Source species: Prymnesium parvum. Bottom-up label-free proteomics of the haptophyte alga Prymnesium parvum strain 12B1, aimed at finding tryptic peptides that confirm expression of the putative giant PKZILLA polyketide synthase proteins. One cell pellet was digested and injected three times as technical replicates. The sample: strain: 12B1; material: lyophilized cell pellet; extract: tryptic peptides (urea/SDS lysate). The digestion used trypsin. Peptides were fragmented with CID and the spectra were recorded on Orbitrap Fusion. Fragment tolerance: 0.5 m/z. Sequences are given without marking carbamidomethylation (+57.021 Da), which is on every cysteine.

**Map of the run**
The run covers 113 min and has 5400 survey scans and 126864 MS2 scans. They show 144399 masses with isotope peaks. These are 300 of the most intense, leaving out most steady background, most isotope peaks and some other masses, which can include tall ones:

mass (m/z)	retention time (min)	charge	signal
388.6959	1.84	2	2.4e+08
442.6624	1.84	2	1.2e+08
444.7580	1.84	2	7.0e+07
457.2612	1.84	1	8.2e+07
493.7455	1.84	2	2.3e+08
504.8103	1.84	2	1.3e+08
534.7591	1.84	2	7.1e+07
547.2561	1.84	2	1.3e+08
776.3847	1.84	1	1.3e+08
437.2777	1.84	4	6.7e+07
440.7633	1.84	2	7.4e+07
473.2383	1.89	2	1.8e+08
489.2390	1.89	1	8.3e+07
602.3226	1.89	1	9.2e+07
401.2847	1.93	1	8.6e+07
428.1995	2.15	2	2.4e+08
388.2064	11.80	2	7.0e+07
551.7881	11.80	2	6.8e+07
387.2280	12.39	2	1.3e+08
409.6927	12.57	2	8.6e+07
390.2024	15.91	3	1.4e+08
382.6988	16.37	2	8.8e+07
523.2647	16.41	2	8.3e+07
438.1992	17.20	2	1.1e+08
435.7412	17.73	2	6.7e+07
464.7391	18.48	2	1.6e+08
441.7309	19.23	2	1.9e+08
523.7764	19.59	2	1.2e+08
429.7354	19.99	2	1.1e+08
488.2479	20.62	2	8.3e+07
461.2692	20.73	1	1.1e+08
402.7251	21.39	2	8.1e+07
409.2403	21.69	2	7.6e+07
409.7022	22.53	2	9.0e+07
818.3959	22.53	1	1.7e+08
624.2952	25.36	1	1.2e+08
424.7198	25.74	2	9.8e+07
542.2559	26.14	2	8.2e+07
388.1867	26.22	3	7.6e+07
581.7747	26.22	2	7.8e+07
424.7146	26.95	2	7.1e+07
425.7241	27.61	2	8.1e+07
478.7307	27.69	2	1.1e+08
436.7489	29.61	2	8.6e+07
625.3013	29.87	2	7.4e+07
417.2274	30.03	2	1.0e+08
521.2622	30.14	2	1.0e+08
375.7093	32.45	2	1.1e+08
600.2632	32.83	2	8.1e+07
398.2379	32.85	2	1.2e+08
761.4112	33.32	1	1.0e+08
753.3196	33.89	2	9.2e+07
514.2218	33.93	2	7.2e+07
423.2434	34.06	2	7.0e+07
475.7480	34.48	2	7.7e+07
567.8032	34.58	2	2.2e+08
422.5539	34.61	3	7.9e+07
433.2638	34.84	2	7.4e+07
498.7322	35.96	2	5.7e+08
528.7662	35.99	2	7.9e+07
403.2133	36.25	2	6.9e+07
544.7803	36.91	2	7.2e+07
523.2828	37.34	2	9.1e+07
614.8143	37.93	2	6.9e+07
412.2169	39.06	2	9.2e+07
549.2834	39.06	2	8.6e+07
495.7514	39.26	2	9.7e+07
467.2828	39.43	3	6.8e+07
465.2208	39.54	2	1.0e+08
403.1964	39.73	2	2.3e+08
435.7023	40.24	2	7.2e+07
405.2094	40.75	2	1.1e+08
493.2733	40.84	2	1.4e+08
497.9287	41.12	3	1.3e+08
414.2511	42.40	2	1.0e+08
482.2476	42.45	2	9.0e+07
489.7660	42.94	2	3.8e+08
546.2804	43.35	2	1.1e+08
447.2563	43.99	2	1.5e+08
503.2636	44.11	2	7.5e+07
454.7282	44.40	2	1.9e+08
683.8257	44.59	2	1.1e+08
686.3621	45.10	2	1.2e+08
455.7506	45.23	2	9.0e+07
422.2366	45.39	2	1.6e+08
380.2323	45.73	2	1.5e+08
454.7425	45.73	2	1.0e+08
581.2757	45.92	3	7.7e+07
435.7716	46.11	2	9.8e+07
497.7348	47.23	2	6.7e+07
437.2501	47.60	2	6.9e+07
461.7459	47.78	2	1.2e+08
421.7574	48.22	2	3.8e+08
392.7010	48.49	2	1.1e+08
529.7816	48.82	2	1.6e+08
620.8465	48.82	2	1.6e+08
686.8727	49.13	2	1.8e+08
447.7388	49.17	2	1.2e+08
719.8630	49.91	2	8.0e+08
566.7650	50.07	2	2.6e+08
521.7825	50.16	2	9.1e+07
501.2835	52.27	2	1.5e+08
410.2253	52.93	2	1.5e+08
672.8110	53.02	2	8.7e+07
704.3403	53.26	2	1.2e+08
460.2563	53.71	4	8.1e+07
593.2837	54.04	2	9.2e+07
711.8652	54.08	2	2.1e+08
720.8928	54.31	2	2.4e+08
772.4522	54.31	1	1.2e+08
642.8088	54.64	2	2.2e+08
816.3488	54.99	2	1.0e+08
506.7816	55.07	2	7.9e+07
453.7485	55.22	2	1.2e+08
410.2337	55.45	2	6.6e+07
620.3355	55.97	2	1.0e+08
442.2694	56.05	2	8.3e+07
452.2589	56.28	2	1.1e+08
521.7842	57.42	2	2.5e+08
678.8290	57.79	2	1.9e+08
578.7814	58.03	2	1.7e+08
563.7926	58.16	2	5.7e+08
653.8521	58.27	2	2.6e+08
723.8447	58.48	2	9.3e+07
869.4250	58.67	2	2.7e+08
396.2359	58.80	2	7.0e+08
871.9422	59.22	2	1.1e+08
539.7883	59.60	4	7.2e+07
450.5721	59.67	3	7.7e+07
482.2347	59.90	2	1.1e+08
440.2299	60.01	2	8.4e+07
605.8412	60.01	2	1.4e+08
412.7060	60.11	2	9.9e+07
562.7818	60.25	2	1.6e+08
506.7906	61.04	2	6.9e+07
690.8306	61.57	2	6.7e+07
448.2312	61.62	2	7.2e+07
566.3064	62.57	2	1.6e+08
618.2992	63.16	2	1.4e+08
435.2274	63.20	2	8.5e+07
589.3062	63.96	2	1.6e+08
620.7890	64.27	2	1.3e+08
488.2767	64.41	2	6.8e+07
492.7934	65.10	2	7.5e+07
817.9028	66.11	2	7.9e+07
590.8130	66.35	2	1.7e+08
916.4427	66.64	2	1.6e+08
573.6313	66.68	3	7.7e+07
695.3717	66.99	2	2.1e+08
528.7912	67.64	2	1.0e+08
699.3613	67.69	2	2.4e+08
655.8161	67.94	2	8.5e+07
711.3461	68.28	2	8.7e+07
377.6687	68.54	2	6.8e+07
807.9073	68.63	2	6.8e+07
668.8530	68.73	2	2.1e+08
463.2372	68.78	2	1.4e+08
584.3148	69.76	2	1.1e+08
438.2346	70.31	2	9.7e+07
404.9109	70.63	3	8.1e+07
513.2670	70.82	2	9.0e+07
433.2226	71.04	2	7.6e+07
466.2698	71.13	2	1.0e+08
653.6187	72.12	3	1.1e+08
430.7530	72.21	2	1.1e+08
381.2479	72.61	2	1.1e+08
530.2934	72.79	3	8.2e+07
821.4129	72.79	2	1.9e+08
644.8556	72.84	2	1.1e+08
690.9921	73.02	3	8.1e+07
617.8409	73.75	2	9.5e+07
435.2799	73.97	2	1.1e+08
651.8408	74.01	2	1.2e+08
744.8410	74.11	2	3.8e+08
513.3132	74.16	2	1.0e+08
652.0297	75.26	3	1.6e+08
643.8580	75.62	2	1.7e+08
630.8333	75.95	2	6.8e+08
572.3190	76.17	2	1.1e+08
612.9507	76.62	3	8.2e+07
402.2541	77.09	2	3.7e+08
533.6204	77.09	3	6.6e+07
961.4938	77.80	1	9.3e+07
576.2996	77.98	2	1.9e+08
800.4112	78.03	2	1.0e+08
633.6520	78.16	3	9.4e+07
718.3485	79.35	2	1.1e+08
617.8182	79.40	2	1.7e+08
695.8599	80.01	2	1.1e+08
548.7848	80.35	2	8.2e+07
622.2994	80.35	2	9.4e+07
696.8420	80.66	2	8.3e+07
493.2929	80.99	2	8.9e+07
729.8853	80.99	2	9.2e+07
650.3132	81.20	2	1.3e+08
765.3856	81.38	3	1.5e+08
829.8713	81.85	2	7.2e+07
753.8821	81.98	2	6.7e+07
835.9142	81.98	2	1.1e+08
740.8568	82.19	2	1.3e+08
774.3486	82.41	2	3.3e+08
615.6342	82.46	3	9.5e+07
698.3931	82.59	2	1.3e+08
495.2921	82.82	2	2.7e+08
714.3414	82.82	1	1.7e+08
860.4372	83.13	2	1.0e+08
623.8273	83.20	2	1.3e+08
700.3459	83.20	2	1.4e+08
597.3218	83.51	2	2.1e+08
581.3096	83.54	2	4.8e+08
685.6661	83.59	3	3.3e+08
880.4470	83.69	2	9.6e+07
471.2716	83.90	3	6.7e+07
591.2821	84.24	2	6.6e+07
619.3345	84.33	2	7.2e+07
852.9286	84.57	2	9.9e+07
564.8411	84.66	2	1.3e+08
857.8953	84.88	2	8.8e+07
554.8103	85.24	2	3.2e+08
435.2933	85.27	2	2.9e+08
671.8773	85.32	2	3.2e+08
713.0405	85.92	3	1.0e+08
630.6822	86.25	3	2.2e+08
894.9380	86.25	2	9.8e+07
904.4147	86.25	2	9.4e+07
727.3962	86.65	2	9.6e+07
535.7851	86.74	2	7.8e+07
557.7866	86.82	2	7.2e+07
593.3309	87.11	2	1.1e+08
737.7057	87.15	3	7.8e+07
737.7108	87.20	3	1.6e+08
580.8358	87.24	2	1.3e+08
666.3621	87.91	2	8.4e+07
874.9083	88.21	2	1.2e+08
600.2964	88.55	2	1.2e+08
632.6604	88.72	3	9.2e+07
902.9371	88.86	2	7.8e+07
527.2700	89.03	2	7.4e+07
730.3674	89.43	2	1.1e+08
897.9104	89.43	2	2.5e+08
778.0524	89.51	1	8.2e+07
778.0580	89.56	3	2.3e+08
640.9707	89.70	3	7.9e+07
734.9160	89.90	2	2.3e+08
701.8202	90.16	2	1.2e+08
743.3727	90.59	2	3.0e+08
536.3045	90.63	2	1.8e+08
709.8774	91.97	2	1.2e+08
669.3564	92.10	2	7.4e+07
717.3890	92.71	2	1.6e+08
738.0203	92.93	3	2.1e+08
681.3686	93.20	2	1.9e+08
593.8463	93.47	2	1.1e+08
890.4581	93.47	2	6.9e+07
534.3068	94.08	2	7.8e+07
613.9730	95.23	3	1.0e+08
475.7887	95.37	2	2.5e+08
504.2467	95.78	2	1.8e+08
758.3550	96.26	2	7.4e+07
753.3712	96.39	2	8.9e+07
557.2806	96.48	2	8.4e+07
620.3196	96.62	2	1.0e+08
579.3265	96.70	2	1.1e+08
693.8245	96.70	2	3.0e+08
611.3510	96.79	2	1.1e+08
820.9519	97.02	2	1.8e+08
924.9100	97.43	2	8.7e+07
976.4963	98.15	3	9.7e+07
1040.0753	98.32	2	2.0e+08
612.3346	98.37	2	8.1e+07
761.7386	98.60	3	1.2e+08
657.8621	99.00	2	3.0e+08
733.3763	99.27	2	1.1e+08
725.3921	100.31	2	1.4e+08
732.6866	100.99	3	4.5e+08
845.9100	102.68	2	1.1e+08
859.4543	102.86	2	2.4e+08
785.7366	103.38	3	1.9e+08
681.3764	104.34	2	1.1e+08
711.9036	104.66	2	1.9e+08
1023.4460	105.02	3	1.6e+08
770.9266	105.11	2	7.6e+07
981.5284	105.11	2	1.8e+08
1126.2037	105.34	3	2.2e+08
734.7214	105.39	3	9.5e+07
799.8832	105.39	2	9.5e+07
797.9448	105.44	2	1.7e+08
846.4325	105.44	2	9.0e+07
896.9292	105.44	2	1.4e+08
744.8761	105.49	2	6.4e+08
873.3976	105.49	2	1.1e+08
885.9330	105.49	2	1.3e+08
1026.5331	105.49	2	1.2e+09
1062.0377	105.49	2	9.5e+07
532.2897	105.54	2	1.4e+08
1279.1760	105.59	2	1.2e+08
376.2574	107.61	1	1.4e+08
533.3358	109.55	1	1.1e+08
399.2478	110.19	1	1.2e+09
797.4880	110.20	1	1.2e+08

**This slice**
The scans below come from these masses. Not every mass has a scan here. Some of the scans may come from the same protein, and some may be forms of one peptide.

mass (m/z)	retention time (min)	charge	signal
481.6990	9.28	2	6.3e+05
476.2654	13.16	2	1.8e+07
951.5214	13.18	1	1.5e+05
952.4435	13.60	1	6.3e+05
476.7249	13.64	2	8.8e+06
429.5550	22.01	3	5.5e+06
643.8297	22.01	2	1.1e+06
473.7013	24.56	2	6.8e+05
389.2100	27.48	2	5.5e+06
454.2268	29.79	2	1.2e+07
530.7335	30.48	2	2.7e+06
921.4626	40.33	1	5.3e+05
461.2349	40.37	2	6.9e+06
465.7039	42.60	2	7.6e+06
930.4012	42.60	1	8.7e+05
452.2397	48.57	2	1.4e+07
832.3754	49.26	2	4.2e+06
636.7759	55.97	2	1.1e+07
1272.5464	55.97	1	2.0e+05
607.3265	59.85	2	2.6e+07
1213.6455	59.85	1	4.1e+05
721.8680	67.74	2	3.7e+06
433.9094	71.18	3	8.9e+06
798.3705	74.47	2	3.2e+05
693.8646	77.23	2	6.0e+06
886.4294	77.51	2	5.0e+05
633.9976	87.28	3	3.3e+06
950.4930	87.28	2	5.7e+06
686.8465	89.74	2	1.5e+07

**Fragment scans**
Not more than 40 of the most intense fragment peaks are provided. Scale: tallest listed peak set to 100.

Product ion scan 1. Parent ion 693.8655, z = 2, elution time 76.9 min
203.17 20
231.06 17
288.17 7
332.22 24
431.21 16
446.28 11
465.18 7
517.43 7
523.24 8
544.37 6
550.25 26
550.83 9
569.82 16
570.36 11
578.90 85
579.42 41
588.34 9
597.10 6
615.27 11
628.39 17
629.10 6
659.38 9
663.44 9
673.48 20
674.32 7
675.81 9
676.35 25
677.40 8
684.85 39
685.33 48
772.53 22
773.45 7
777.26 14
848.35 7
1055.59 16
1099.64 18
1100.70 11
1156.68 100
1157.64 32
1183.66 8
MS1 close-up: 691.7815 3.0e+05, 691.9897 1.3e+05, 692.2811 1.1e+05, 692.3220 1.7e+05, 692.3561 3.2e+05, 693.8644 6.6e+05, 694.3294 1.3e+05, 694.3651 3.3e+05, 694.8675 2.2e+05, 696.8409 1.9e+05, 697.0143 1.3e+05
Interpreted peaks: 332.22 y4 | 431.21 y5 | 544.37 y6 | 673.48 y7 | 772.53 y8 | 1099.64 y11 | 550.25 y11++ | 1156.68 y12 | 578.90 y12++ | 628.39 y13++ | 231.06 b2 | 288.17 b3 | 615.27 b6 | 1055.59 b10 | 1183.66 b12 | 569.82 y12-H2O++ | 203.17 a2 | 685.33 precursor-H2O++ | 674.32 y7 isotope | 773.45 y8 isotope | 1100.70 y11 isotope | 1157.64 y12 isotope
Peptide: MVGPTEVELVGAGK
Assignment confidence: confident
Protein: Dihydrolipoyl dehydrogenase (AB1Y20_010686, A0AB34IQE0)

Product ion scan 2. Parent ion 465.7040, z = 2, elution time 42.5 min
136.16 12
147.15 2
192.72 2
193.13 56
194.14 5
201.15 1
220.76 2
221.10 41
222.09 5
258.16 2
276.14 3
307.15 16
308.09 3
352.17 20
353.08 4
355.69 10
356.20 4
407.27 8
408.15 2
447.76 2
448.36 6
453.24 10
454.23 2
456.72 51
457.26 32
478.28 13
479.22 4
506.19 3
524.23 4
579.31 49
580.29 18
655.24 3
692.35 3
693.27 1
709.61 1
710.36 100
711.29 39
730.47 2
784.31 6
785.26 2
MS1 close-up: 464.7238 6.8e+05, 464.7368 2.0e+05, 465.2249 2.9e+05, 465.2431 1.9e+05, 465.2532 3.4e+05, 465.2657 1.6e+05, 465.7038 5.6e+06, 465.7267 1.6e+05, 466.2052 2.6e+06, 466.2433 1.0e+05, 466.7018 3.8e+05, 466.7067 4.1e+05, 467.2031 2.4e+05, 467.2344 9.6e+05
Interpreted peaks: 147.15 y1 | 276.14 y2 | 407.27 y3 | 478.28 y4 | 579.31 y5 | 710.36 y6 | 355.69 y6++ | 221.10 b2 | 352.17 b3 | 453.24 b4 | 524.23 b5 | 655.24 b6 | 784.31 b7 | 258.16 y2-H2O | 692.35 y6-H2O | 506.19 b5-H2O | 193.13 a2 | 456.72 precursor-H2O++ | 136.16 imm Y | 353.08 b3 isotope | 408.15 y3 isotope | 454.23 b4 isotope | 479.22 y4 isotope | 580.29 y5 isotope | 711.29 y6 isotope | 785.26 b7 isotope
Peptide: GYMTAMEK
Assignment confidence: confident
Protein: Acetohydroxy-acid reductoisomerase (AB1Y20_017061, A0AB34I7U5)

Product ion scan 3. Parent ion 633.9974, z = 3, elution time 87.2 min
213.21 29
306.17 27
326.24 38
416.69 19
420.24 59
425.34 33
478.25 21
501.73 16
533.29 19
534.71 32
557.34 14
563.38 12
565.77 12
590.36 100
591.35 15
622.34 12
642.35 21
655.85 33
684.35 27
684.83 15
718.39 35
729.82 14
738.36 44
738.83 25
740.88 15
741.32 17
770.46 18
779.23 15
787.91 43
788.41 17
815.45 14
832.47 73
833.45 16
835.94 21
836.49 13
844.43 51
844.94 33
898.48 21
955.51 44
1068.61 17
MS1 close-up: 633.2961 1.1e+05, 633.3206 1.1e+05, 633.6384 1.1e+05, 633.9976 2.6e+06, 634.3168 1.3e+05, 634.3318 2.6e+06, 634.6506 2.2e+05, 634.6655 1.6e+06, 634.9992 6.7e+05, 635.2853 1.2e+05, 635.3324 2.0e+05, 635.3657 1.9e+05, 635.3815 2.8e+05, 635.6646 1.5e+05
Interpreted peaks: 306.17 y2 | 420.24 y3 | 533.29 y4 | 590.36 y5 | 718.39 y6 | 832.47 y7 | 416.69 y7++ | 501.73 y9++ | 565.77 y10++ | 738.36 y14++ | 787.91 y15++ | 844.43 y16++ | 213.21 b2 | 326.24 b3 | 425.34 b4 | 642.35 b6 | 770.46 b8 | 898.48 b9 | 955.51 b10 | 478.25 b10++ | 1068.61 b11 | 534.71 b11++ | 655.85 b13++ | 684.35 b14++ | 741.32 b15++ | 815.45 y7-NH3 | 591.35 y5 isotope | 833.45 y7 isotope
Peptide: IVIVGCGAQGLNQGLNMR
Assignment confidence: confident
Protein: Acetohydroxy-acid reductoisomerase (AB1Y20_017061, A0AB34I7U5)

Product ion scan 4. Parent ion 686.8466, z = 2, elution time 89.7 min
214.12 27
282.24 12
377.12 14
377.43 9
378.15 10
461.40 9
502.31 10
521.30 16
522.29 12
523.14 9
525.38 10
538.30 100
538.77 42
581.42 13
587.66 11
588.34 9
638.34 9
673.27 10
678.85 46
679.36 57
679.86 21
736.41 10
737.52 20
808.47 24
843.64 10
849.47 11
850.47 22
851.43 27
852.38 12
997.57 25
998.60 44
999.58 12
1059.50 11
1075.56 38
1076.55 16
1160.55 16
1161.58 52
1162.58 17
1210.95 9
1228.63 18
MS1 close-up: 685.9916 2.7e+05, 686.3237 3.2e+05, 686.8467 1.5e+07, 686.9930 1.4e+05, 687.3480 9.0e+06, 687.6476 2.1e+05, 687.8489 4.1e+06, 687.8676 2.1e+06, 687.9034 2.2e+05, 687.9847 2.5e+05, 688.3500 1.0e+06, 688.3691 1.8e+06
Interpreted peaks: 521.30 y5 | 849.47 y8 | 214.12 b2 | 377.12 b3 | 638.34 b5
Peptide: VNYFNTLTMAAK
Assignment confidence: fairly confident
Protein: Acetohydroxy-acid reductoisomerase (AB1Y20_017061, A0AB34I7U5)

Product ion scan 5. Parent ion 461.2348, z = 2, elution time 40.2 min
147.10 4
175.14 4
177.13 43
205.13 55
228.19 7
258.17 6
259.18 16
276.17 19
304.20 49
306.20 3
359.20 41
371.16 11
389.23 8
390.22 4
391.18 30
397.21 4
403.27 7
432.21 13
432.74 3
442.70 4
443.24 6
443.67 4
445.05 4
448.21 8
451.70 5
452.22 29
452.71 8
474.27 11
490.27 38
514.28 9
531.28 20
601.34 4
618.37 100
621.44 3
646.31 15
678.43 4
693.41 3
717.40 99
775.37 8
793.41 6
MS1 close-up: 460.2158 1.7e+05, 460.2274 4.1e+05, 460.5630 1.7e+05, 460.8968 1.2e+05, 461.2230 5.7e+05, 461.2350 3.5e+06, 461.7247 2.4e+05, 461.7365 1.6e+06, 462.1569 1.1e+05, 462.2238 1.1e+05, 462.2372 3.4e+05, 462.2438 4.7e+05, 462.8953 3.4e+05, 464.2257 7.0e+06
Interpreted peaks: 147.10 y1 | 391.18 y3 | 490.27 y4 | 618.37 y5 | 717.40 y6 | 359.20 y6++ | 432.74 y7++ | 205.13 b2 | 304.20 b3 | 432.21 b4 | 531.28 b5 | 646.31 b6 | 775.37 b7 | 258.17 y2-H2O | 259.18 y2-NH3 | 601.34 y5-NH3 | 514.28 b5-NH3 | 177.13 a2 | 276.17 y2 or a3 | 452.22 precursor-H2O++
Peptide: GFVQVDEK
Assignment confidence: confident
Protein: Dihydrolipoyl dehydrogenase (AB1Y20_010686, A0AB34IQE0)

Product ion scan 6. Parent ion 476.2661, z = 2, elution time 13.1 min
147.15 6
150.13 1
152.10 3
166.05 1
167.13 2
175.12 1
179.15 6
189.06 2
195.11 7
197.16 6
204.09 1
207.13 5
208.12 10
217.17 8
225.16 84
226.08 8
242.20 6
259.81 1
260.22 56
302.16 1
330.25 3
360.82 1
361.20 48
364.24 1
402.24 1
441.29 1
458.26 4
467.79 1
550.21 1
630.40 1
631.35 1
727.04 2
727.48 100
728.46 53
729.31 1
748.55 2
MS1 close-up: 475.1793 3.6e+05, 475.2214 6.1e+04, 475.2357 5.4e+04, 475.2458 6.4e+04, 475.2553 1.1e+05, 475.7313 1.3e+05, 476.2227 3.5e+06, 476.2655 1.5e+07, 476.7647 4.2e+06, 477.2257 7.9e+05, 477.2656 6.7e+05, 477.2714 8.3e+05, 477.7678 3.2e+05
Interpreted peaks: 147.15 y1 | 727.48 y7 | 225.16 b2 | 207.13 b2-H2O | 208.12 b2-NH3 | 197.16 a2 | 728.46 y7 isotope
Peptide: SHPVEVVGK
Assignment confidence: confident
Protein: Acetohydroxy-acid reductoisomerase (AB1Y20_017061, A0AB34I7U5)

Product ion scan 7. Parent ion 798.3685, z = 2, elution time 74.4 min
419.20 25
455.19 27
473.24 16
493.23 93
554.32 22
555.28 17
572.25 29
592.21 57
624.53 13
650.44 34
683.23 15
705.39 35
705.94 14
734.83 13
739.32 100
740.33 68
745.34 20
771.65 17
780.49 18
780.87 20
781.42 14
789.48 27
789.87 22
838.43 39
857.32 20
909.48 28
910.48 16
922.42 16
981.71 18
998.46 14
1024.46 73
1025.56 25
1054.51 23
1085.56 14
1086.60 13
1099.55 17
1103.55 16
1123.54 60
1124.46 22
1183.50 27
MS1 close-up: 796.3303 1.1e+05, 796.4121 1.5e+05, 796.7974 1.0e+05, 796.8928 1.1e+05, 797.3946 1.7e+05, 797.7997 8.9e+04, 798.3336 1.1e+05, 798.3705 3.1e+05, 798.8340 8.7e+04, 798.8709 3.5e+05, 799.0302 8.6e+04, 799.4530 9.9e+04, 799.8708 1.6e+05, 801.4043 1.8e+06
Interpreted peaks: 493.23 y4 | 592.21 y5 | 739.32 y6 | 838.43 y7 | 909.48 y8 | 1024.46 y9 | 1123.54 y10 | 473.24 b4 | 572.25 b5 | 857.32 b8 | 1103.55 b10 | 455.19 b4-H2O | 554.32 b5-H2O | 1085.56 b10-H2O | 789.48 precursor-H2O++ | 910.48 y8 isotope | 1025.56 y9 isotope | 1124.46 y10 isotope
Peptide: ETLEVDAVM(ox)VCTGR
Assignment confidence: confident
Protein: Dihydrolipoyl dehydrogenase (AB1Y20_010686, A0AB34IQE0)

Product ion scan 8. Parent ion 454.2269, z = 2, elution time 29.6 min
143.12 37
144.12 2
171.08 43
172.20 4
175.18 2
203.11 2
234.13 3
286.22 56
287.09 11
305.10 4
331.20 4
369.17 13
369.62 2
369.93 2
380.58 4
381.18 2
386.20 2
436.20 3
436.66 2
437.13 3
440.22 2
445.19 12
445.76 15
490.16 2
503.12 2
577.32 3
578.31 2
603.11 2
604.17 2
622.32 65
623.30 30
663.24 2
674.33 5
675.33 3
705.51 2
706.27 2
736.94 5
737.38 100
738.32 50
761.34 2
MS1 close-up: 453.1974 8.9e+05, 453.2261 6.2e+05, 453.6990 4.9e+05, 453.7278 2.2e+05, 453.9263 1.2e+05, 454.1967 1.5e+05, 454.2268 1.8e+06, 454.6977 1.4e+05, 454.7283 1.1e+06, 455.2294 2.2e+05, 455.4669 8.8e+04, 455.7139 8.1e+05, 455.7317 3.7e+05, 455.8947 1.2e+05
Interpreted peaks: 234.13 y2 | 305.10 y3 | 622.32 y6 | 737.38 y7 | 369.17 y7++ | 171.08 b2 | 286.22 b3 | 440.22 b5 | 674.33 b7 | 761.34 b8 | 143.12 a2 | 445.19 precursor-H2O++ | 623.30 y6 isotope | 675.33 b7 isotope | 738.32 y7 isotope
Peptide: GIDPGYASK
Assignment confidence: confident
Protein: Acetohydroxy-acid reductoisomerase (AB1Y20_017061, A0AB34I7U5)

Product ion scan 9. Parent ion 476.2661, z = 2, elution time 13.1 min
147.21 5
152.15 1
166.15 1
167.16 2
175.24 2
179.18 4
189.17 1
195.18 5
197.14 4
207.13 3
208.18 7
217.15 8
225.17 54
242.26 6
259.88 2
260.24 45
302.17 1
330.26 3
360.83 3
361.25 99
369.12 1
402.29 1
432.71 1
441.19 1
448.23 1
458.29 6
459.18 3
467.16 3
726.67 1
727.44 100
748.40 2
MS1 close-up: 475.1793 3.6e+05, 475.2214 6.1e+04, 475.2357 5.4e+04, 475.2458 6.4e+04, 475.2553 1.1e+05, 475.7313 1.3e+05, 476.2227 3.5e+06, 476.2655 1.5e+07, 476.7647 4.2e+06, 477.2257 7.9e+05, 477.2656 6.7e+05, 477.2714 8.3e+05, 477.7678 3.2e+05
The same precursor as scan 6 and at about the same time. Recurring here: that scan's b2, y1 and y7.
Interpreted peaks: 147.21 y1 | 727.44 y7 | 225.17 b2 | 748.40 b7 | 207.13 b2-H2O | 197.14 a2
Peptide: SHPVEVVGK
Assignment confidence: fairly confident
Protein: Acetohydroxy-acid reductoisomerase (AB1Y20_017061, A0AB34I7U5)

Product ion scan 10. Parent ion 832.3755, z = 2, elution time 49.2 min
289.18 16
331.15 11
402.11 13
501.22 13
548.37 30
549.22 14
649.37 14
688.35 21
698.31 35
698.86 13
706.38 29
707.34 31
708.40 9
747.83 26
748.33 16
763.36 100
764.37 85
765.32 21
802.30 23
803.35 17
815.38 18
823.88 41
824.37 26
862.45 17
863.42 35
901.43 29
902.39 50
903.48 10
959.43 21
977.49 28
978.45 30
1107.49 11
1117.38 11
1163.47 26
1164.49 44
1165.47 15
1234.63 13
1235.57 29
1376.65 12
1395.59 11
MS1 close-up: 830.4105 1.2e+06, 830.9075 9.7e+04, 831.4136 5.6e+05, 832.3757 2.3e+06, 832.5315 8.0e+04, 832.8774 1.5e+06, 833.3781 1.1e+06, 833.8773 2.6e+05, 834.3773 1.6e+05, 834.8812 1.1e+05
Interpreted peaks: 289.18 y2 | 548.37 y4 | 649.37 y5 | 706.38 y6 | 763.36 y7 | 862.45 y8 | 977.49 y9 | 1163.47 y11 | 1234.63 y12 | 747.83 y14++ | 501.22 b5 | 802.30 b8 | 901.43 b9 | 688.35 y6-H2O | 959.43 y9-H2O | 1376.65 y13-H2O | 549.22 y4 isotope
Peptide: VAVCAGEDVGGTCVNR
Assignment confidence: confident
Protein: Dihydrolipoyl dehydrogenase (AB1Y20_010686, A0AB34IQE0)

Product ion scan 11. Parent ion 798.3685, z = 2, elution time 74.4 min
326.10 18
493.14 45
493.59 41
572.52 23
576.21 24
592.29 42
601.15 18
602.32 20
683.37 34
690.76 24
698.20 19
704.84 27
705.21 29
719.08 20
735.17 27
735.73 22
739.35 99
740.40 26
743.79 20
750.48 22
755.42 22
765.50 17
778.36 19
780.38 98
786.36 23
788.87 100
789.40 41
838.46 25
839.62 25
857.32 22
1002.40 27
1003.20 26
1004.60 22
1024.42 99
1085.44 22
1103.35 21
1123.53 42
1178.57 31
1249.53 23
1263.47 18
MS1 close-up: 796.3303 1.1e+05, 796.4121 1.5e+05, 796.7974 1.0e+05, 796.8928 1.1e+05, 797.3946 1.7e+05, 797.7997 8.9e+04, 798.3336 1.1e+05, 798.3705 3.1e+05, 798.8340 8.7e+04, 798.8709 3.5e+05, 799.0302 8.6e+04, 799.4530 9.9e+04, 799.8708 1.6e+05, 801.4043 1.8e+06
Same precursor as scan 7 and at about the same time. The peaks in common include that scan's b8, b10, y4, y5, y6, y7, y9 and y10.
Interpreted peaks: 493.14 y4 | 592.29 y5 | 739.35 y6 | 838.46 y7 | 1024.42 y9 | 1123.53 y10 | 683.37 y12++ | 572.52 b5 | 857.32 b8 | 1004.60 b9 | 1103.35 b10 | 1263.47 b11 | 326.10 b3-H2O | 1085.44 b10-H2O | 788.87 precursor-H2O++
Peptide: ETLEVDAVM(ox)VCTGR
Assignment confidence: confident
Protein: Dihydrolipoyl dehydrogenase (AB1Y20_010686, A0AB34IQE0)

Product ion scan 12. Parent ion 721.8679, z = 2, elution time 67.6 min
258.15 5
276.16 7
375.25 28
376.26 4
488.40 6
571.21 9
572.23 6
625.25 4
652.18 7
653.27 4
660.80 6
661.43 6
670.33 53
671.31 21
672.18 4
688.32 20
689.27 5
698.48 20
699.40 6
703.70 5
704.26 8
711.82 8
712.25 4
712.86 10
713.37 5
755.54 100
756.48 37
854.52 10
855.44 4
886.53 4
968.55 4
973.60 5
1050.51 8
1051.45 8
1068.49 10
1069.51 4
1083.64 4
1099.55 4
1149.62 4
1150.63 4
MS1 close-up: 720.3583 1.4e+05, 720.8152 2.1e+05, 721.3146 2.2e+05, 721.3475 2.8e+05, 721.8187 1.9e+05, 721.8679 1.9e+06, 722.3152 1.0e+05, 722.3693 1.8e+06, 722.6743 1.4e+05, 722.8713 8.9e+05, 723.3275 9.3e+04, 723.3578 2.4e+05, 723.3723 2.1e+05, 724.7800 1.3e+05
Interpreted peaks: 276.16 y2 | 375.25 y3 | 488.40 y4 | 698.48 y6 | 755.54 y7 | 854.52 y8 | 968.55 y9 | 1083.64 y10 | 688.32 b6 | 1068.49 b10 | 258.15 y2-H2O | 571.21 b5-H2O | 670.33 b6-H2O | 1050.51 b10-H2O | 1149.62 b11-H2O | 712.86 precursor-H2O++ | 376.26 y3 isotope | 689.27 b6 isotope | 699.40 y6 isotope | 756.48 y7 isotope | 855.44 y8 isotope | 1069.51 b10 isotope
Peptide: ETEDNVGPLIVEK
Assignment confidence: confident
Protein: Iron-binding zinc finger CDGSH type domain-containing protein (AB1Y20_014871, A0AB34JVG3)

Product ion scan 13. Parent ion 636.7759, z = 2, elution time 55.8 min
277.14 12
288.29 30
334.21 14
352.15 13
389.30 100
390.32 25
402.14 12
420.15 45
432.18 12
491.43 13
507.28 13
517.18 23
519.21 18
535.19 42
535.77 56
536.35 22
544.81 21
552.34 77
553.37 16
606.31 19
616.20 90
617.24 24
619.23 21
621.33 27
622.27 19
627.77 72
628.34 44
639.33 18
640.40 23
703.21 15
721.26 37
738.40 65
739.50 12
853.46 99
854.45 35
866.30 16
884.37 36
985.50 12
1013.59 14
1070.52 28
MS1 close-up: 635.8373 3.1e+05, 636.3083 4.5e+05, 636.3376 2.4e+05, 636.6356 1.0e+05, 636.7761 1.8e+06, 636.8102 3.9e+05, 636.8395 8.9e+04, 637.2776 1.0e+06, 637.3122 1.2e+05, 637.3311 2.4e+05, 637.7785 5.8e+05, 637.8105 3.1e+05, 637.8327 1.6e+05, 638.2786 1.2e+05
Interpreted peaks: 288.29 y2 | 389.30 y3 | 552.34 y4 | 639.33 y5 | 738.40 y6 | 853.46 y7 | 1013.59 y8 | 507.28 y8++ | 1070.52 y9 | 535.77 y9++ | 420.15 b4 | 535.19 b5 | 721.26 b7 | 884.37 b8 | 985.50 b9 | 621.33 y5-H2O | 402.14 b4-H2O | 517.18 b5-H2O | 616.20 b6-H2O | 703.21 b7-H2O | 866.30 b8-H2O | 627.77 precursor-H2O++ | 390.32 y3 isotope | 553.37 y4 isotope | 617.24 b6-H2O isotope | 739.50 y6 isotope | 854.45 y7 isotope
Peptide: DSGCDVSYTLR
Assignment confidence: confident
Protein: Acetohydroxy-acid reductoisomerase (AB1Y20_017061, A0AB34I7U5)

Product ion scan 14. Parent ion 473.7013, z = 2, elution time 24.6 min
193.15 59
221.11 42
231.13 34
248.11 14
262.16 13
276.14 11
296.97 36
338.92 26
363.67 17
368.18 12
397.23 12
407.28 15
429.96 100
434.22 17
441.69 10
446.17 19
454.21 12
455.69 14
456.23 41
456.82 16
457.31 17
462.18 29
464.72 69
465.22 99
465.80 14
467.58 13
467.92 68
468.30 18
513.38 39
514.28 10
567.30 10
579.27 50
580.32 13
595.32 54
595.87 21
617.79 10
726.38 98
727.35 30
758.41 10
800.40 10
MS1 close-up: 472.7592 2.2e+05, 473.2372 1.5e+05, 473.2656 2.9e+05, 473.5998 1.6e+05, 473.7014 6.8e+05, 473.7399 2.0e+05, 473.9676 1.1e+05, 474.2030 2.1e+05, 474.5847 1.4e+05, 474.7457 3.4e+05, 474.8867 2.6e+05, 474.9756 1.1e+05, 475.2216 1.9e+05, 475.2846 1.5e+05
Against scan 2, the neutral mass is about 15.99 Da heavier. The peaks in common include that scan's b2, y2, y3 and y5. Shifted by that mass, divided by the ion's charge: scan 2's b3 to 368.18, b7 to 800.40, y6 to 726.38, y6++ to 363.67.
Interpreted peaks: 276.14 y2 | 407.28 y3 | 579.27 y5 | 726.38 y6 | 363.67 y6++ | 221.11 b2 | 368.18 b3 | 800.40 b7 | 193.15 a2 | 464.72 precursor-H2O++ | 580.32 y5 isotope | 727.35 y6 isotope
Peptide: GYM(ox)TAMEK
Assignment confidence: fairly confident
Protein: Acetohydroxy-acid reductoisomerase (AB1Y20_017061, A0AB34I7U5)

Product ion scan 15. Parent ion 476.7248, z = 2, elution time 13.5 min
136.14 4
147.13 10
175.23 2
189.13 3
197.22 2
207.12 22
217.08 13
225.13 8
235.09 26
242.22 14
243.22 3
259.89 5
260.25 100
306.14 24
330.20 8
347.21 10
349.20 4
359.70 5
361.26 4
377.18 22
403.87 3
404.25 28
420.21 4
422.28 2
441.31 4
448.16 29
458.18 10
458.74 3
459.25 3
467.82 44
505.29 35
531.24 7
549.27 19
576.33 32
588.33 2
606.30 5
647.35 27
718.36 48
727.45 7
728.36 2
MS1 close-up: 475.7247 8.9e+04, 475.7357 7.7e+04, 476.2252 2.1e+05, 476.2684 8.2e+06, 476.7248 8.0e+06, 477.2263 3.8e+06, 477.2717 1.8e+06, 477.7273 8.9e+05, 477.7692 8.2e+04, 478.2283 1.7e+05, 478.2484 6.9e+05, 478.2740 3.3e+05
Interpreted peaks: 175.23 y1 | 347.21 y3 | 404.25 y4 | 505.29 y5 | 576.33 y6 | 647.35 y7 | 718.36 y8 | 359.70 y8++ | 441.31 y9++ | 235.09 b2 | 306.14 b3 | 377.18 b4 | 448.16 b5 | 549.27 b6 | 606.30 b7 | 330.20 y3-NH3 | 217.08 b2-H2O | 531.24 b6-H2O | 588.33 b7-H2O | 207.12 a2 | 349.20 a4 | 420.21 a5 | 467.82 precursor-H2O++ | 136.14 imm Y
Peptide: AYAAATGGDR
Assignment confidence: confident
Protein: Acetohydroxy-acid reductoisomerase (AB1Y20_017061, A0AB34I7U5)

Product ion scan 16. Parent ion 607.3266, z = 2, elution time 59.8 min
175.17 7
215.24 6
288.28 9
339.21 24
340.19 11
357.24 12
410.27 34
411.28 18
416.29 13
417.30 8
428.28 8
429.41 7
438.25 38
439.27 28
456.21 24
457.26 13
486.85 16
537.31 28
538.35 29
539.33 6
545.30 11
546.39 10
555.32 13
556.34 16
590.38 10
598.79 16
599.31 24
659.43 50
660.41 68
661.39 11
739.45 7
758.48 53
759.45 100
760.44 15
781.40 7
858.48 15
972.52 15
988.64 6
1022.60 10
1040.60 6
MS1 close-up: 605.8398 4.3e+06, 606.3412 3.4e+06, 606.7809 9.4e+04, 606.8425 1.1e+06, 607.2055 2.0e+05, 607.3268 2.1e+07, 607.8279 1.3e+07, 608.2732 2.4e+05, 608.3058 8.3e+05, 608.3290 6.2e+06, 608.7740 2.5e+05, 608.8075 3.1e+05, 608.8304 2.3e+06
Interpreted peaks: 175.17 y1 | 288.28 y2 | 416.29 y3 | 545.30 y4 | 659.43 y5 | 758.48 y6 | 357.24 b3 | 456.21 b4 | 555.32 b5 | 339.21 b3-H2O | 438.25 b4-H2O | 537.31 b5-H2O | 538.35 b5-NH3 | 781.40 b7-NH3 | 1022.60 b9-NH3 | 215.24 a2 | 428.28 a4 | 599.31 precursor-NH3++ | 539.33 b5-NH3 isotope
Peptide: ELNVVNEQIR
Assignment confidence: confident
Protein: Acetohydroxy-acid reductoisomerase (AB1Y20_017061, A0AB34I7U5)

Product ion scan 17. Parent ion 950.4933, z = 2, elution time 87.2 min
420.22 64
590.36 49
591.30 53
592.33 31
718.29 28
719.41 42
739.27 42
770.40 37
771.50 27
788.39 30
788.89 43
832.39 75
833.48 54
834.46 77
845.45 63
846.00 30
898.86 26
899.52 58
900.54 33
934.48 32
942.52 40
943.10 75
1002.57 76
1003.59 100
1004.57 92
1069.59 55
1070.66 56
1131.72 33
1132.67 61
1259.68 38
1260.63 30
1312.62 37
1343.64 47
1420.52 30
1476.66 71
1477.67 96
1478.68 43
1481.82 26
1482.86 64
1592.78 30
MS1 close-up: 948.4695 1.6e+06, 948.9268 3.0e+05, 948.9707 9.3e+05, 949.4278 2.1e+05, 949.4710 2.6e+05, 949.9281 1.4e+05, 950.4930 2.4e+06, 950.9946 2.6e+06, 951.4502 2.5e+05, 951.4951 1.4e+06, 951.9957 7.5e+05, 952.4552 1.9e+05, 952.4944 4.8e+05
Same neutral mass as scan 3, at another charge and at about the same time. The peaks in common include scan 3's b8, y3, y5, y6 and y7.
Interpreted peaks: 420.22 y3 | 590.36 y5 | 718.29 y6 | 832.39 y7 | 1002.57 y9 | 770.40 b8
Peptide: IVIVGCGAQGLNQGLNMR
Assignment confidence: fairly confident
Protein: Acetohydroxy-acid reductoisomerase (AB1Y20_017061, A0AB34I7U5)

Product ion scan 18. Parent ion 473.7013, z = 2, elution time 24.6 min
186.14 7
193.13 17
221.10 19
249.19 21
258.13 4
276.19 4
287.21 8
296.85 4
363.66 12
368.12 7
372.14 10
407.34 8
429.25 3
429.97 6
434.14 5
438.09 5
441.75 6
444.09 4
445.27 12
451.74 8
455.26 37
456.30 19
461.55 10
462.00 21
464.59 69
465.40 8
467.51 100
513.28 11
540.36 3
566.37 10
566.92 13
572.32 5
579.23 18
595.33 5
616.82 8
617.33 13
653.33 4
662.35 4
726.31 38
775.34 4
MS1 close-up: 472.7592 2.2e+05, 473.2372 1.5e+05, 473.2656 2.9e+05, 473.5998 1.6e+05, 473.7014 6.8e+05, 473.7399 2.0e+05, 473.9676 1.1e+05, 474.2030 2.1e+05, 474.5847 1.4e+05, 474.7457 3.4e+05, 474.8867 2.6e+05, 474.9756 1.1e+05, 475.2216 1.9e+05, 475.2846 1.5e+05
The same precursor as scan 14 and at about the same time. Shared peaks include that scan's b2, b3, y2, y3, y5, y6 and y6++.
Interpreted peaks: 276.19 y2 | 407.34 y3 | 579.23 y5 | 726.31 y6 | 363.66 y6++ | 445.27 y7++ | 221.10 b2 | 368.12 b3 | 540.36 b5 | 258.13 y2-H2O | 653.33 b6-H2O | 193.13 a2 | 464.59 precursor-H2O++
Peptide: GYM(ox)TAMEK
Assignment confidence: confident
Protein: Acetohydroxy-acid reductoisomerase (AB1Y20_017061, A0AB34I7U5)

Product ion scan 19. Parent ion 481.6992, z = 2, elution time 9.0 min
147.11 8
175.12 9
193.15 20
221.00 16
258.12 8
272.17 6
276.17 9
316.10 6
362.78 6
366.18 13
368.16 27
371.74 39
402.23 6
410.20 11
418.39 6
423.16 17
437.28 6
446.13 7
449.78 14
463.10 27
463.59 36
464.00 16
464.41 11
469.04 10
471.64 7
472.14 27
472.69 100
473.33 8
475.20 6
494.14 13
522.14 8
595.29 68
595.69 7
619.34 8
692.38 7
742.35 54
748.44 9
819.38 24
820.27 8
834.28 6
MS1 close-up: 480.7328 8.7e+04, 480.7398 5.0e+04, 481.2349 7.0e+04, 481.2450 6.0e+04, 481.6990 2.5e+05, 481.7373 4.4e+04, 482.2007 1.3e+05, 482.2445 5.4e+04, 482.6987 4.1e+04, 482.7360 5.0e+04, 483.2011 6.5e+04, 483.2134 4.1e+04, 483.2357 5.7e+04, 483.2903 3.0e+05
Relative to scan 14, this peptide measures about 16.00 Da heavier. Shared peaks include scan 14's b2, b3 and y2. Shifted by that mass, divided by the ion's charge: that scan's y3 to 423.16, y5 to 595.29, y6 to 742.35, y6++ to 371.74.
Interpreted peaks: 147.11 y1 | 276.17 y2 | 423.16 y3 | 494.14 y4 | 595.29 y5 | 742.35 y6 | 371.74 y6++ | 221.00 b2 | 368.16 b3 | 469.04 b4 | 258.12 y2-H2O | 362.78 y6-H2O++ | 522.14 b5-H2O | 193.15 a2 | 472.69 precursor-H2O++
Peptide: GYM(ox)TAM(ox)EK
Assignment confidence: confident
Protein: Acetohydroxy-acid reductoisomerase (AB1Y20_017061, A0AB34I7U5)

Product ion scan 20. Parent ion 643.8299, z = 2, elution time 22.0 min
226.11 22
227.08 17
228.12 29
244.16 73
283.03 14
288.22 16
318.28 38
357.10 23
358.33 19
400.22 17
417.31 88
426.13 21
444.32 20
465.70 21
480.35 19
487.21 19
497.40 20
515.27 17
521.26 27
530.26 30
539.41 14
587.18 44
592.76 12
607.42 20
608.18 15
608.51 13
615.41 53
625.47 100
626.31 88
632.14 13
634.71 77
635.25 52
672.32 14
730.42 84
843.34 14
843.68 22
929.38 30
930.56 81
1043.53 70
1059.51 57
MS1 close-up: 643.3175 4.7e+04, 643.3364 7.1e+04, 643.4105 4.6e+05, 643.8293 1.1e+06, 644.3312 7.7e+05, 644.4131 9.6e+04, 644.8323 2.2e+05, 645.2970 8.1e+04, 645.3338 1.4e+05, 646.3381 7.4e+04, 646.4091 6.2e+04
Interpreted peaks: 244.16 y2 | 487.21 y4 | 615.41 y5 | 730.42 y6 | 843.34 y7 | 930.56 y8 | 1059.51 y9 | 530.26 y9++ | 587.18 y10++ | 228.12 b2 | 357.10 b3 | 444.32 b4 | 672.32 b6 | 929.38 b8 | 1043.53 b9 | 226.11 y2-H2O | 521.26 y9-H2O++ | 426.13 b4-H2O | 465.70 y8++ or b8++ | 634.71 precursor-H2O++
Peptide: INESIDKENPK
Assignment confidence: confident
Protein: Iron-binding zinc finger CDGSH type domain-containing protein (AB1Y20_014871, A0AB34JVG3)

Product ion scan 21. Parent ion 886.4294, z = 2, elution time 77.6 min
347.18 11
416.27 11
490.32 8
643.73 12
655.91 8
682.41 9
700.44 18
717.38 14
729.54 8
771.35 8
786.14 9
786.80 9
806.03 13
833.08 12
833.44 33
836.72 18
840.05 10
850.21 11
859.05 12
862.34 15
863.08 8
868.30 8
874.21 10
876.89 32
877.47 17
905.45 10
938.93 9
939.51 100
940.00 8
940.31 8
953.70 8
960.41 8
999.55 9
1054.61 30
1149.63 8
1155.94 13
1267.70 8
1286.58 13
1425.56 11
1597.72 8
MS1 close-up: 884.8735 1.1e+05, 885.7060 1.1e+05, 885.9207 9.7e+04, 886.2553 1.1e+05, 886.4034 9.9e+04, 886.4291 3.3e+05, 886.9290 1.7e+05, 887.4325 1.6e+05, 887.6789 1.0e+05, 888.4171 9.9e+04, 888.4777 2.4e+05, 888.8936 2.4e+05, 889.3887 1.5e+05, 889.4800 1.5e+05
Interpreted peaks: 416.27 y4 | 771.35 y8 | 939.51 y10 | 1054.61 y11 | 1155.94 y12 | 833.44 b8 | 1597.72 b17 | 700.44 b7-H2O | 877.47 precursor-H2O++
Peptide: FPDGEATDPANAGLAVAR
Assignment confidence: fairly confident
Protein: Plant heme peroxidase family profile domain-containing protein (AB1Y20_023404, A0AB34JD47)

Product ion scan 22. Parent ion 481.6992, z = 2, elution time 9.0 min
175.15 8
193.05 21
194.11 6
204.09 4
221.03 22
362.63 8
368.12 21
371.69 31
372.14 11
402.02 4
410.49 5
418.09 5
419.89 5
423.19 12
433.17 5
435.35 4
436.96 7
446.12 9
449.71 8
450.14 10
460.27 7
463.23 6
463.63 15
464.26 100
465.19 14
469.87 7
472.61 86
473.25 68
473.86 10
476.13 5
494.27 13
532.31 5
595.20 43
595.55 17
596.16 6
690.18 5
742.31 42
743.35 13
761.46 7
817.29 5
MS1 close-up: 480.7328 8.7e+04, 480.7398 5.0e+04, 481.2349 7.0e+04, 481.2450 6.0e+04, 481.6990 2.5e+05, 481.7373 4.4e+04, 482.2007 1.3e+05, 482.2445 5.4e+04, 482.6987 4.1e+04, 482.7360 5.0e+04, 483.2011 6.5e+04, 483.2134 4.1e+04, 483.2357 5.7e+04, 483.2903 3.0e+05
The same precursor as scan 19 and at about the same time. The peaks in common include scan 19's b2, b3, y3, y4, y5, y6 and y6++.
Interpreted peaks: 423.19 y3 | 494.27 y4 | 595.20 y5 | 742.31 y6 | 371.69 y6++ | 221.03 b2 | 368.12 b3 | 476.13 y4-H2O | 362.63 y6-H2O++ | 204.09 b2-NH3 | 193.05 a2 | 472.61 precursor-H2O++ | 743.35 y6 isotope
Peptide: GYM(ox)TAM(ox)EK
Assignment confidence: confident
Protein: Acetohydroxy-acid reductoisomerase (AB1Y20_017061, A0AB34I7U5)

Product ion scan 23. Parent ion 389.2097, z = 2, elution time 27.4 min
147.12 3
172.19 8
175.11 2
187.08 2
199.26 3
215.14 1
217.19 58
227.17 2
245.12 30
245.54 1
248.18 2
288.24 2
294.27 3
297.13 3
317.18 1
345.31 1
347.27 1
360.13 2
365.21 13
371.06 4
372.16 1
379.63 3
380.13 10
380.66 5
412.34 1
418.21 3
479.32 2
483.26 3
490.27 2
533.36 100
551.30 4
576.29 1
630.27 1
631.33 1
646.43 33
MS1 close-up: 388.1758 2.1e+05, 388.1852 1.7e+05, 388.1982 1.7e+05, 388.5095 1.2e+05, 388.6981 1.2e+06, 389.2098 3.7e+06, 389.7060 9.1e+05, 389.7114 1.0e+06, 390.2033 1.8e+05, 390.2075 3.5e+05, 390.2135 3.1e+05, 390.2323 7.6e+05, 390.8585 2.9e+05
Interpreted peaks: 147.12 y1 | 248.18 y2 | 347.27 y3 | 418.21 y4 | 533.36 y5 | 646.43 y6 | 245.12 b2 | 360.13 b3 | 217.19 a2 | 380.13 precursor-H2O++
Peptide: MIDAVTK
Assignment confidence: confident
Protein: Dihydrolipoyl dehydrogenase (AB1Y20_010686, A0AB34IQE0)

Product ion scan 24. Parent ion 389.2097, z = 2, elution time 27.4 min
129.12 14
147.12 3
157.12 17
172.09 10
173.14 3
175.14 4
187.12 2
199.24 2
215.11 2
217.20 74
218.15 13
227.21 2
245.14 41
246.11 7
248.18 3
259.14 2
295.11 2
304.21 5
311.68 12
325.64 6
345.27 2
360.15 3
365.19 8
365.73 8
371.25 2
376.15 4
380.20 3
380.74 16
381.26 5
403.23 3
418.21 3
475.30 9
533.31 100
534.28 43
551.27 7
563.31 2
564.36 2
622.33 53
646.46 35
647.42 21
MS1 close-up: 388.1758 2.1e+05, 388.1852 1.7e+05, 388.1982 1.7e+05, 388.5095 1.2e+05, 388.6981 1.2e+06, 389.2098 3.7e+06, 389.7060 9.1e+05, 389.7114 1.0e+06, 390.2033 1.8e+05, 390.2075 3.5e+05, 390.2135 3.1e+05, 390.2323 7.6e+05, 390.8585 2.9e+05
The same precursor as scan 23 and at about the same time. The peaks in common include that scan's b2, b3, y1, y2, y4, y5 and y6.
Interpreted peaks: 147.12 y1 | 248.18 y2 | 418.21 y4 | 533.31 y5 | 646.46 y6 | 245.14 b2 | 360.15 b3 | 129.12 y1-H2O | 227.21 b2-H2O | 217.20 a2 | 403.23 a4 | 380.20 precursor-H2O++ | 534.28 y5 isotope
Peptide: MIDAVTK
Assignment confidence: fairly confident
Protein: Dihydrolipoyl dehydrogenase (AB1Y20_010686, A0AB34IQE0)

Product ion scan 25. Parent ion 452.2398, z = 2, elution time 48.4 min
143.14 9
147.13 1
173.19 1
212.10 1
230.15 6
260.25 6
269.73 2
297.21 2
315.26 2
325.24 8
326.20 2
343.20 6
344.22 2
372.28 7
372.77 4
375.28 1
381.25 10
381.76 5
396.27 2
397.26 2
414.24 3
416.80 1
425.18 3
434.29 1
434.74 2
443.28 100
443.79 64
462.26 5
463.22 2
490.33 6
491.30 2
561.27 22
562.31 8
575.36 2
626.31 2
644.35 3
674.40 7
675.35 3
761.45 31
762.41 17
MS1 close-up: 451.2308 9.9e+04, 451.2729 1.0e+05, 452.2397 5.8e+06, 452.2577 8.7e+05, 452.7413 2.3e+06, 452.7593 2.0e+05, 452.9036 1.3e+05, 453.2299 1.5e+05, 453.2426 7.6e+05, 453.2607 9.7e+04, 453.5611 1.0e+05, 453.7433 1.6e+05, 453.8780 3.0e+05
Interpreted peaks: 147.13 y1 | 260.25 y2 | 375.28 y3 | 490.33 y4 | 561.27 y5 | 674.40 y6 | 761.45 y7 | 381.25 y7++ | 143.14 b2 | 230.15 b3 | 343.20 b4 | 414.24 b5 | 644.35 b7 | 372.28 y7-H2O++ | 325.24 b4-H2O | 315.26 a4 | 443.28 precursor-H2O++ | 491.30 y4 isotope | 562.31 y5 isotope | 675.35 y6 isotope | 762.41 y7 isotope
Peptide: AASLADDLK
Assignment confidence: confident
Protein: Acetohydroxy-acid reductoisomerase (AB1Y20_017061, A0AB34I7U5)

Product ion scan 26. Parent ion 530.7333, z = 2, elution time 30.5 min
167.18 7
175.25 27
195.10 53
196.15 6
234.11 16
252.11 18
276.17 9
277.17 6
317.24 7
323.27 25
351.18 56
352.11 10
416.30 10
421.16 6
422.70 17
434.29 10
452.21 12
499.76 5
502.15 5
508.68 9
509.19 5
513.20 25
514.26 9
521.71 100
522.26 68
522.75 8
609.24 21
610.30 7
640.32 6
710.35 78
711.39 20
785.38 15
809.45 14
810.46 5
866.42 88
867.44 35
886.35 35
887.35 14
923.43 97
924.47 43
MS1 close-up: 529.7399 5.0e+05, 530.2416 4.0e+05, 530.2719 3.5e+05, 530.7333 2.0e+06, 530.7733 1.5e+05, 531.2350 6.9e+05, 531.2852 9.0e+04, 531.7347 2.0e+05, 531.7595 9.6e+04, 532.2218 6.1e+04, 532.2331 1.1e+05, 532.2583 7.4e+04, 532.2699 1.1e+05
Interpreted peaks: 175.25 y1 | 421.16 y3 | 609.24 y5 | 710.35 y6 | 809.45 y7 | 866.42 y8 | 923.43 y9 | 195.10 b2 | 252.11 b3 | 351.18 b4 | 452.21 b5 | 509.19 b6 | 640.32 b7 | 886.35 b9 | 234.11 b3-H2O | 167.18 a2 | 323.27 a4 | 521.71 precursor-H2O++ | 352.11 b4 isotope | 610.30 y5 isotope | 711.39 y6 isotope | 810.46 y7 isotope | 867.44 y8 isotope | 887.35 b9 isotope | 924.47 y9 isotope
Peptide: HGGVTGMMDR
Assignment confidence: confident
Protein: Acetohydroxy-acid reductoisomerase (AB1Y20_017061, A0AB34I7U5)

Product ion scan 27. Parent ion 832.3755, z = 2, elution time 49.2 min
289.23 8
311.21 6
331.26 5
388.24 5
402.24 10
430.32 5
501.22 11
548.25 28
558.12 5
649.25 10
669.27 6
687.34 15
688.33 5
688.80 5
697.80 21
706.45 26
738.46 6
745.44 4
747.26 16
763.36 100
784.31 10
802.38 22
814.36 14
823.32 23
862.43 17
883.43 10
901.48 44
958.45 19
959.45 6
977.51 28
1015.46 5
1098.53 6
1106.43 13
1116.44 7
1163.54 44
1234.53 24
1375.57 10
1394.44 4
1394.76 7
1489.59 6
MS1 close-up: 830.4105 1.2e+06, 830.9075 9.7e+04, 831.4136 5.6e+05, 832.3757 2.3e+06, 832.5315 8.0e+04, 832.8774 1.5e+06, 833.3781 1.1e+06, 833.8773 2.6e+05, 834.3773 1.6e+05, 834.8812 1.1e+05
Same precursor as scan 10 and at about the same time. Shared peaks include scan 10's y4, y5, y6, y7, y8, y9, y11 and y12.
Interpreted peaks: 289.23 y2 | 388.24 y3 | 548.25 y4 | 649.25 y5 | 706.45 y6 | 763.36 y7 | 862.43 y8 | 977.51 y9 | 1106.43 y10 | 1163.54 y11 | 1234.53 y12 | 1394.76 y13 | 697.80 y13++ | 747.26 y14++ | 430.32 b4 | 501.22 b5 | 687.34 b7 | 802.38 b8 | 901.48 b9 | 958.45 b10 | 1015.46 b11 | 1116.44 b12 | 1375.57 b14 | 1489.59 b15 | 745.44 y7-H2O | 688.80 y13-H2O++ | 738.46 y14-H2O++ | 669.27 b7-H2O | 784.31 b8-H2O | 883.43 b9-H2O | 1098.53 b12-H2O | 402.24 a4 | 823.32 precursor-H2O++
Peptide: VAVCAGEDVGGTCVNR
Assignment confidence: confident
Protein: Dihydrolipoyl dehydrogenase (AB1Y20_010686, A0AB34IQE0)

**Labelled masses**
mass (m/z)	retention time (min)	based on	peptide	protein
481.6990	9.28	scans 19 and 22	GYM(ox)TAM(ox)EK	Acetohydroxy-acid reductoisomerase (A0AB34I7U5)
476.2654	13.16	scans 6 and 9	SHPVEVVGK	Acetohydroxy-acid reductoisomerase (A0AB34I7U5)
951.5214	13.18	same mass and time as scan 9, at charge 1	SHPVEVVGK	Acetohydroxy-acid reductoisomerase (A0AB34I7U5)
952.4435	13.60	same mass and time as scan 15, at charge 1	AYAAATGGDR	Acetohydroxy-acid reductoisomerase (A0AB34I7U5)
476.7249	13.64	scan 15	AYAAATGGDR	Acetohydroxy-acid reductoisomerase (A0AB34I7U5)
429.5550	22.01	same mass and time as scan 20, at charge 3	INESIDKENPK	Iron-binding zinc finger CDGSH type domain-containing protein (A0AB34JVG3)
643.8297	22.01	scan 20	INESIDKENPK	Iron-binding zinc finger CDGSH type domain-containing protein (A0AB34JVG3)
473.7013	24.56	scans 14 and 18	GYM(ox)TAMEK	Acetohydroxy-acid reductoisomerase (A0AB34I7U5)
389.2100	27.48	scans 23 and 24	MIDAVTK	Dihydrolipoyl dehydrogenase (A0AB34IQE0)
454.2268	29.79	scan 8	GIDPGYASK	Acetohydroxy-acid reductoisomerase (A0AB34I7U5)
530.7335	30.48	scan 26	HGGVTGMMDR	Acetohydroxy-acid reductoisomerase (A0AB34I7U5)
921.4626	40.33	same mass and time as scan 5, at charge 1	GFVQVDEK	Dihydrolipoyl dehydrogenase (A0AB34IQE0)
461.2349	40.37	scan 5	GFVQVDEK	Dihydrolipoyl dehydrogenase (A0AB34IQE0)
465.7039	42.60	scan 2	GYMTAMEK	Acetohydroxy-acid reductoisomerase (A0AB34I7U5)
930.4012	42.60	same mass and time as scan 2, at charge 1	GYMTAMEK	Acetohydroxy-acid reductoisomerase (A0AB34I7U5)
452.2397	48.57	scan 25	AASLADDLK	Acetohydroxy-acid reductoisomerase (A0AB34I7U5)
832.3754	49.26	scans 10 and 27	VAVCAGEDVGGTCVNR	Dihydrolipoyl dehydrogenase (A0AB34IQE0)
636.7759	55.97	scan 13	DSGCDVSYTLR	Acetohydroxy-acid reductoisomerase (A0AB34I7U5)
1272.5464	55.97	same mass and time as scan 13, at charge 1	DSGCDVSYTLR	Acetohydroxy-acid reductoisomerase (A0AB34I7U5)
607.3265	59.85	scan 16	ELNVVNEQIR	Acetohydroxy-acid reductoisomerase (A0AB34I7U5)
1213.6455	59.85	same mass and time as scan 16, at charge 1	ELNVVNEQIR	Acetohydroxy-acid reductoisomerase (A0AB34I7U5)
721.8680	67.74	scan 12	ETEDNVGPLIVEK	Iron-binding zinc finger CDGSH type domain-containing protein (A0AB34JVG3)
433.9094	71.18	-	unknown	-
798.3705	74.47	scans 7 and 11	ETLEVDAVM(ox)VCTGR	Dihydrolipoyl dehydrogenase (A0AB34IQE0)
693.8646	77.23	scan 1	MVGPTEVELVGAGK	Dihydrolipoyl dehydrogenase (A0AB34IQE0)
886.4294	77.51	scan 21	FPDGEATDPANAGLAVAR	Plant heme peroxidase family profile domain-containing protein (A0AB34JD47)
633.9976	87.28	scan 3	IVIVGCGAQGLNQGLNMR	Acetohydroxy-acid reductoisomerase (A0AB34I7U5)
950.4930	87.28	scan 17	IVIVGCGAQGLNQGLNMR	Acetohydroxy-acid reductoisomerase (A0AB34I7U5)
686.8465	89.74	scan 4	VNYFNTLTMAAK	Acetohydroxy-acid reductoisomerase (A0AB34I7U5)

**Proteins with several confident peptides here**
- Scans 1, 5, 7, 10, 11, 23, 24 and 27: 5 peptides of Dihydrolipoyl dehydrogenase (AB1Y20_010686, A0AB34IQE0). These scans cover residues 67-82, 156-169, 292-298, 302-315 and 334-341 of its 526 residues.
- Scans 2, 3, 4, 6, 8, 9, 13, 14, 15, 16, 17, 18, 19, 22, 25 and 26: 10 peptides of Acetohydroxy-acid reductoisomerase (AB1Y20_017061, A0AB34I7U5). These scans cover residues 4-15, 42-70, 195-204, 246-254, 269-278, 287-295, 461-479 and 483-490 of its 496 residues.
- Scans 12 and 20: 2 peptides of Iron-binding zinc finger CDGSH type domain-containing protein (AB1Y20_014871, A0AB34JVG3). These scans cover residues 37-47 and 86-98 of its 98 residues.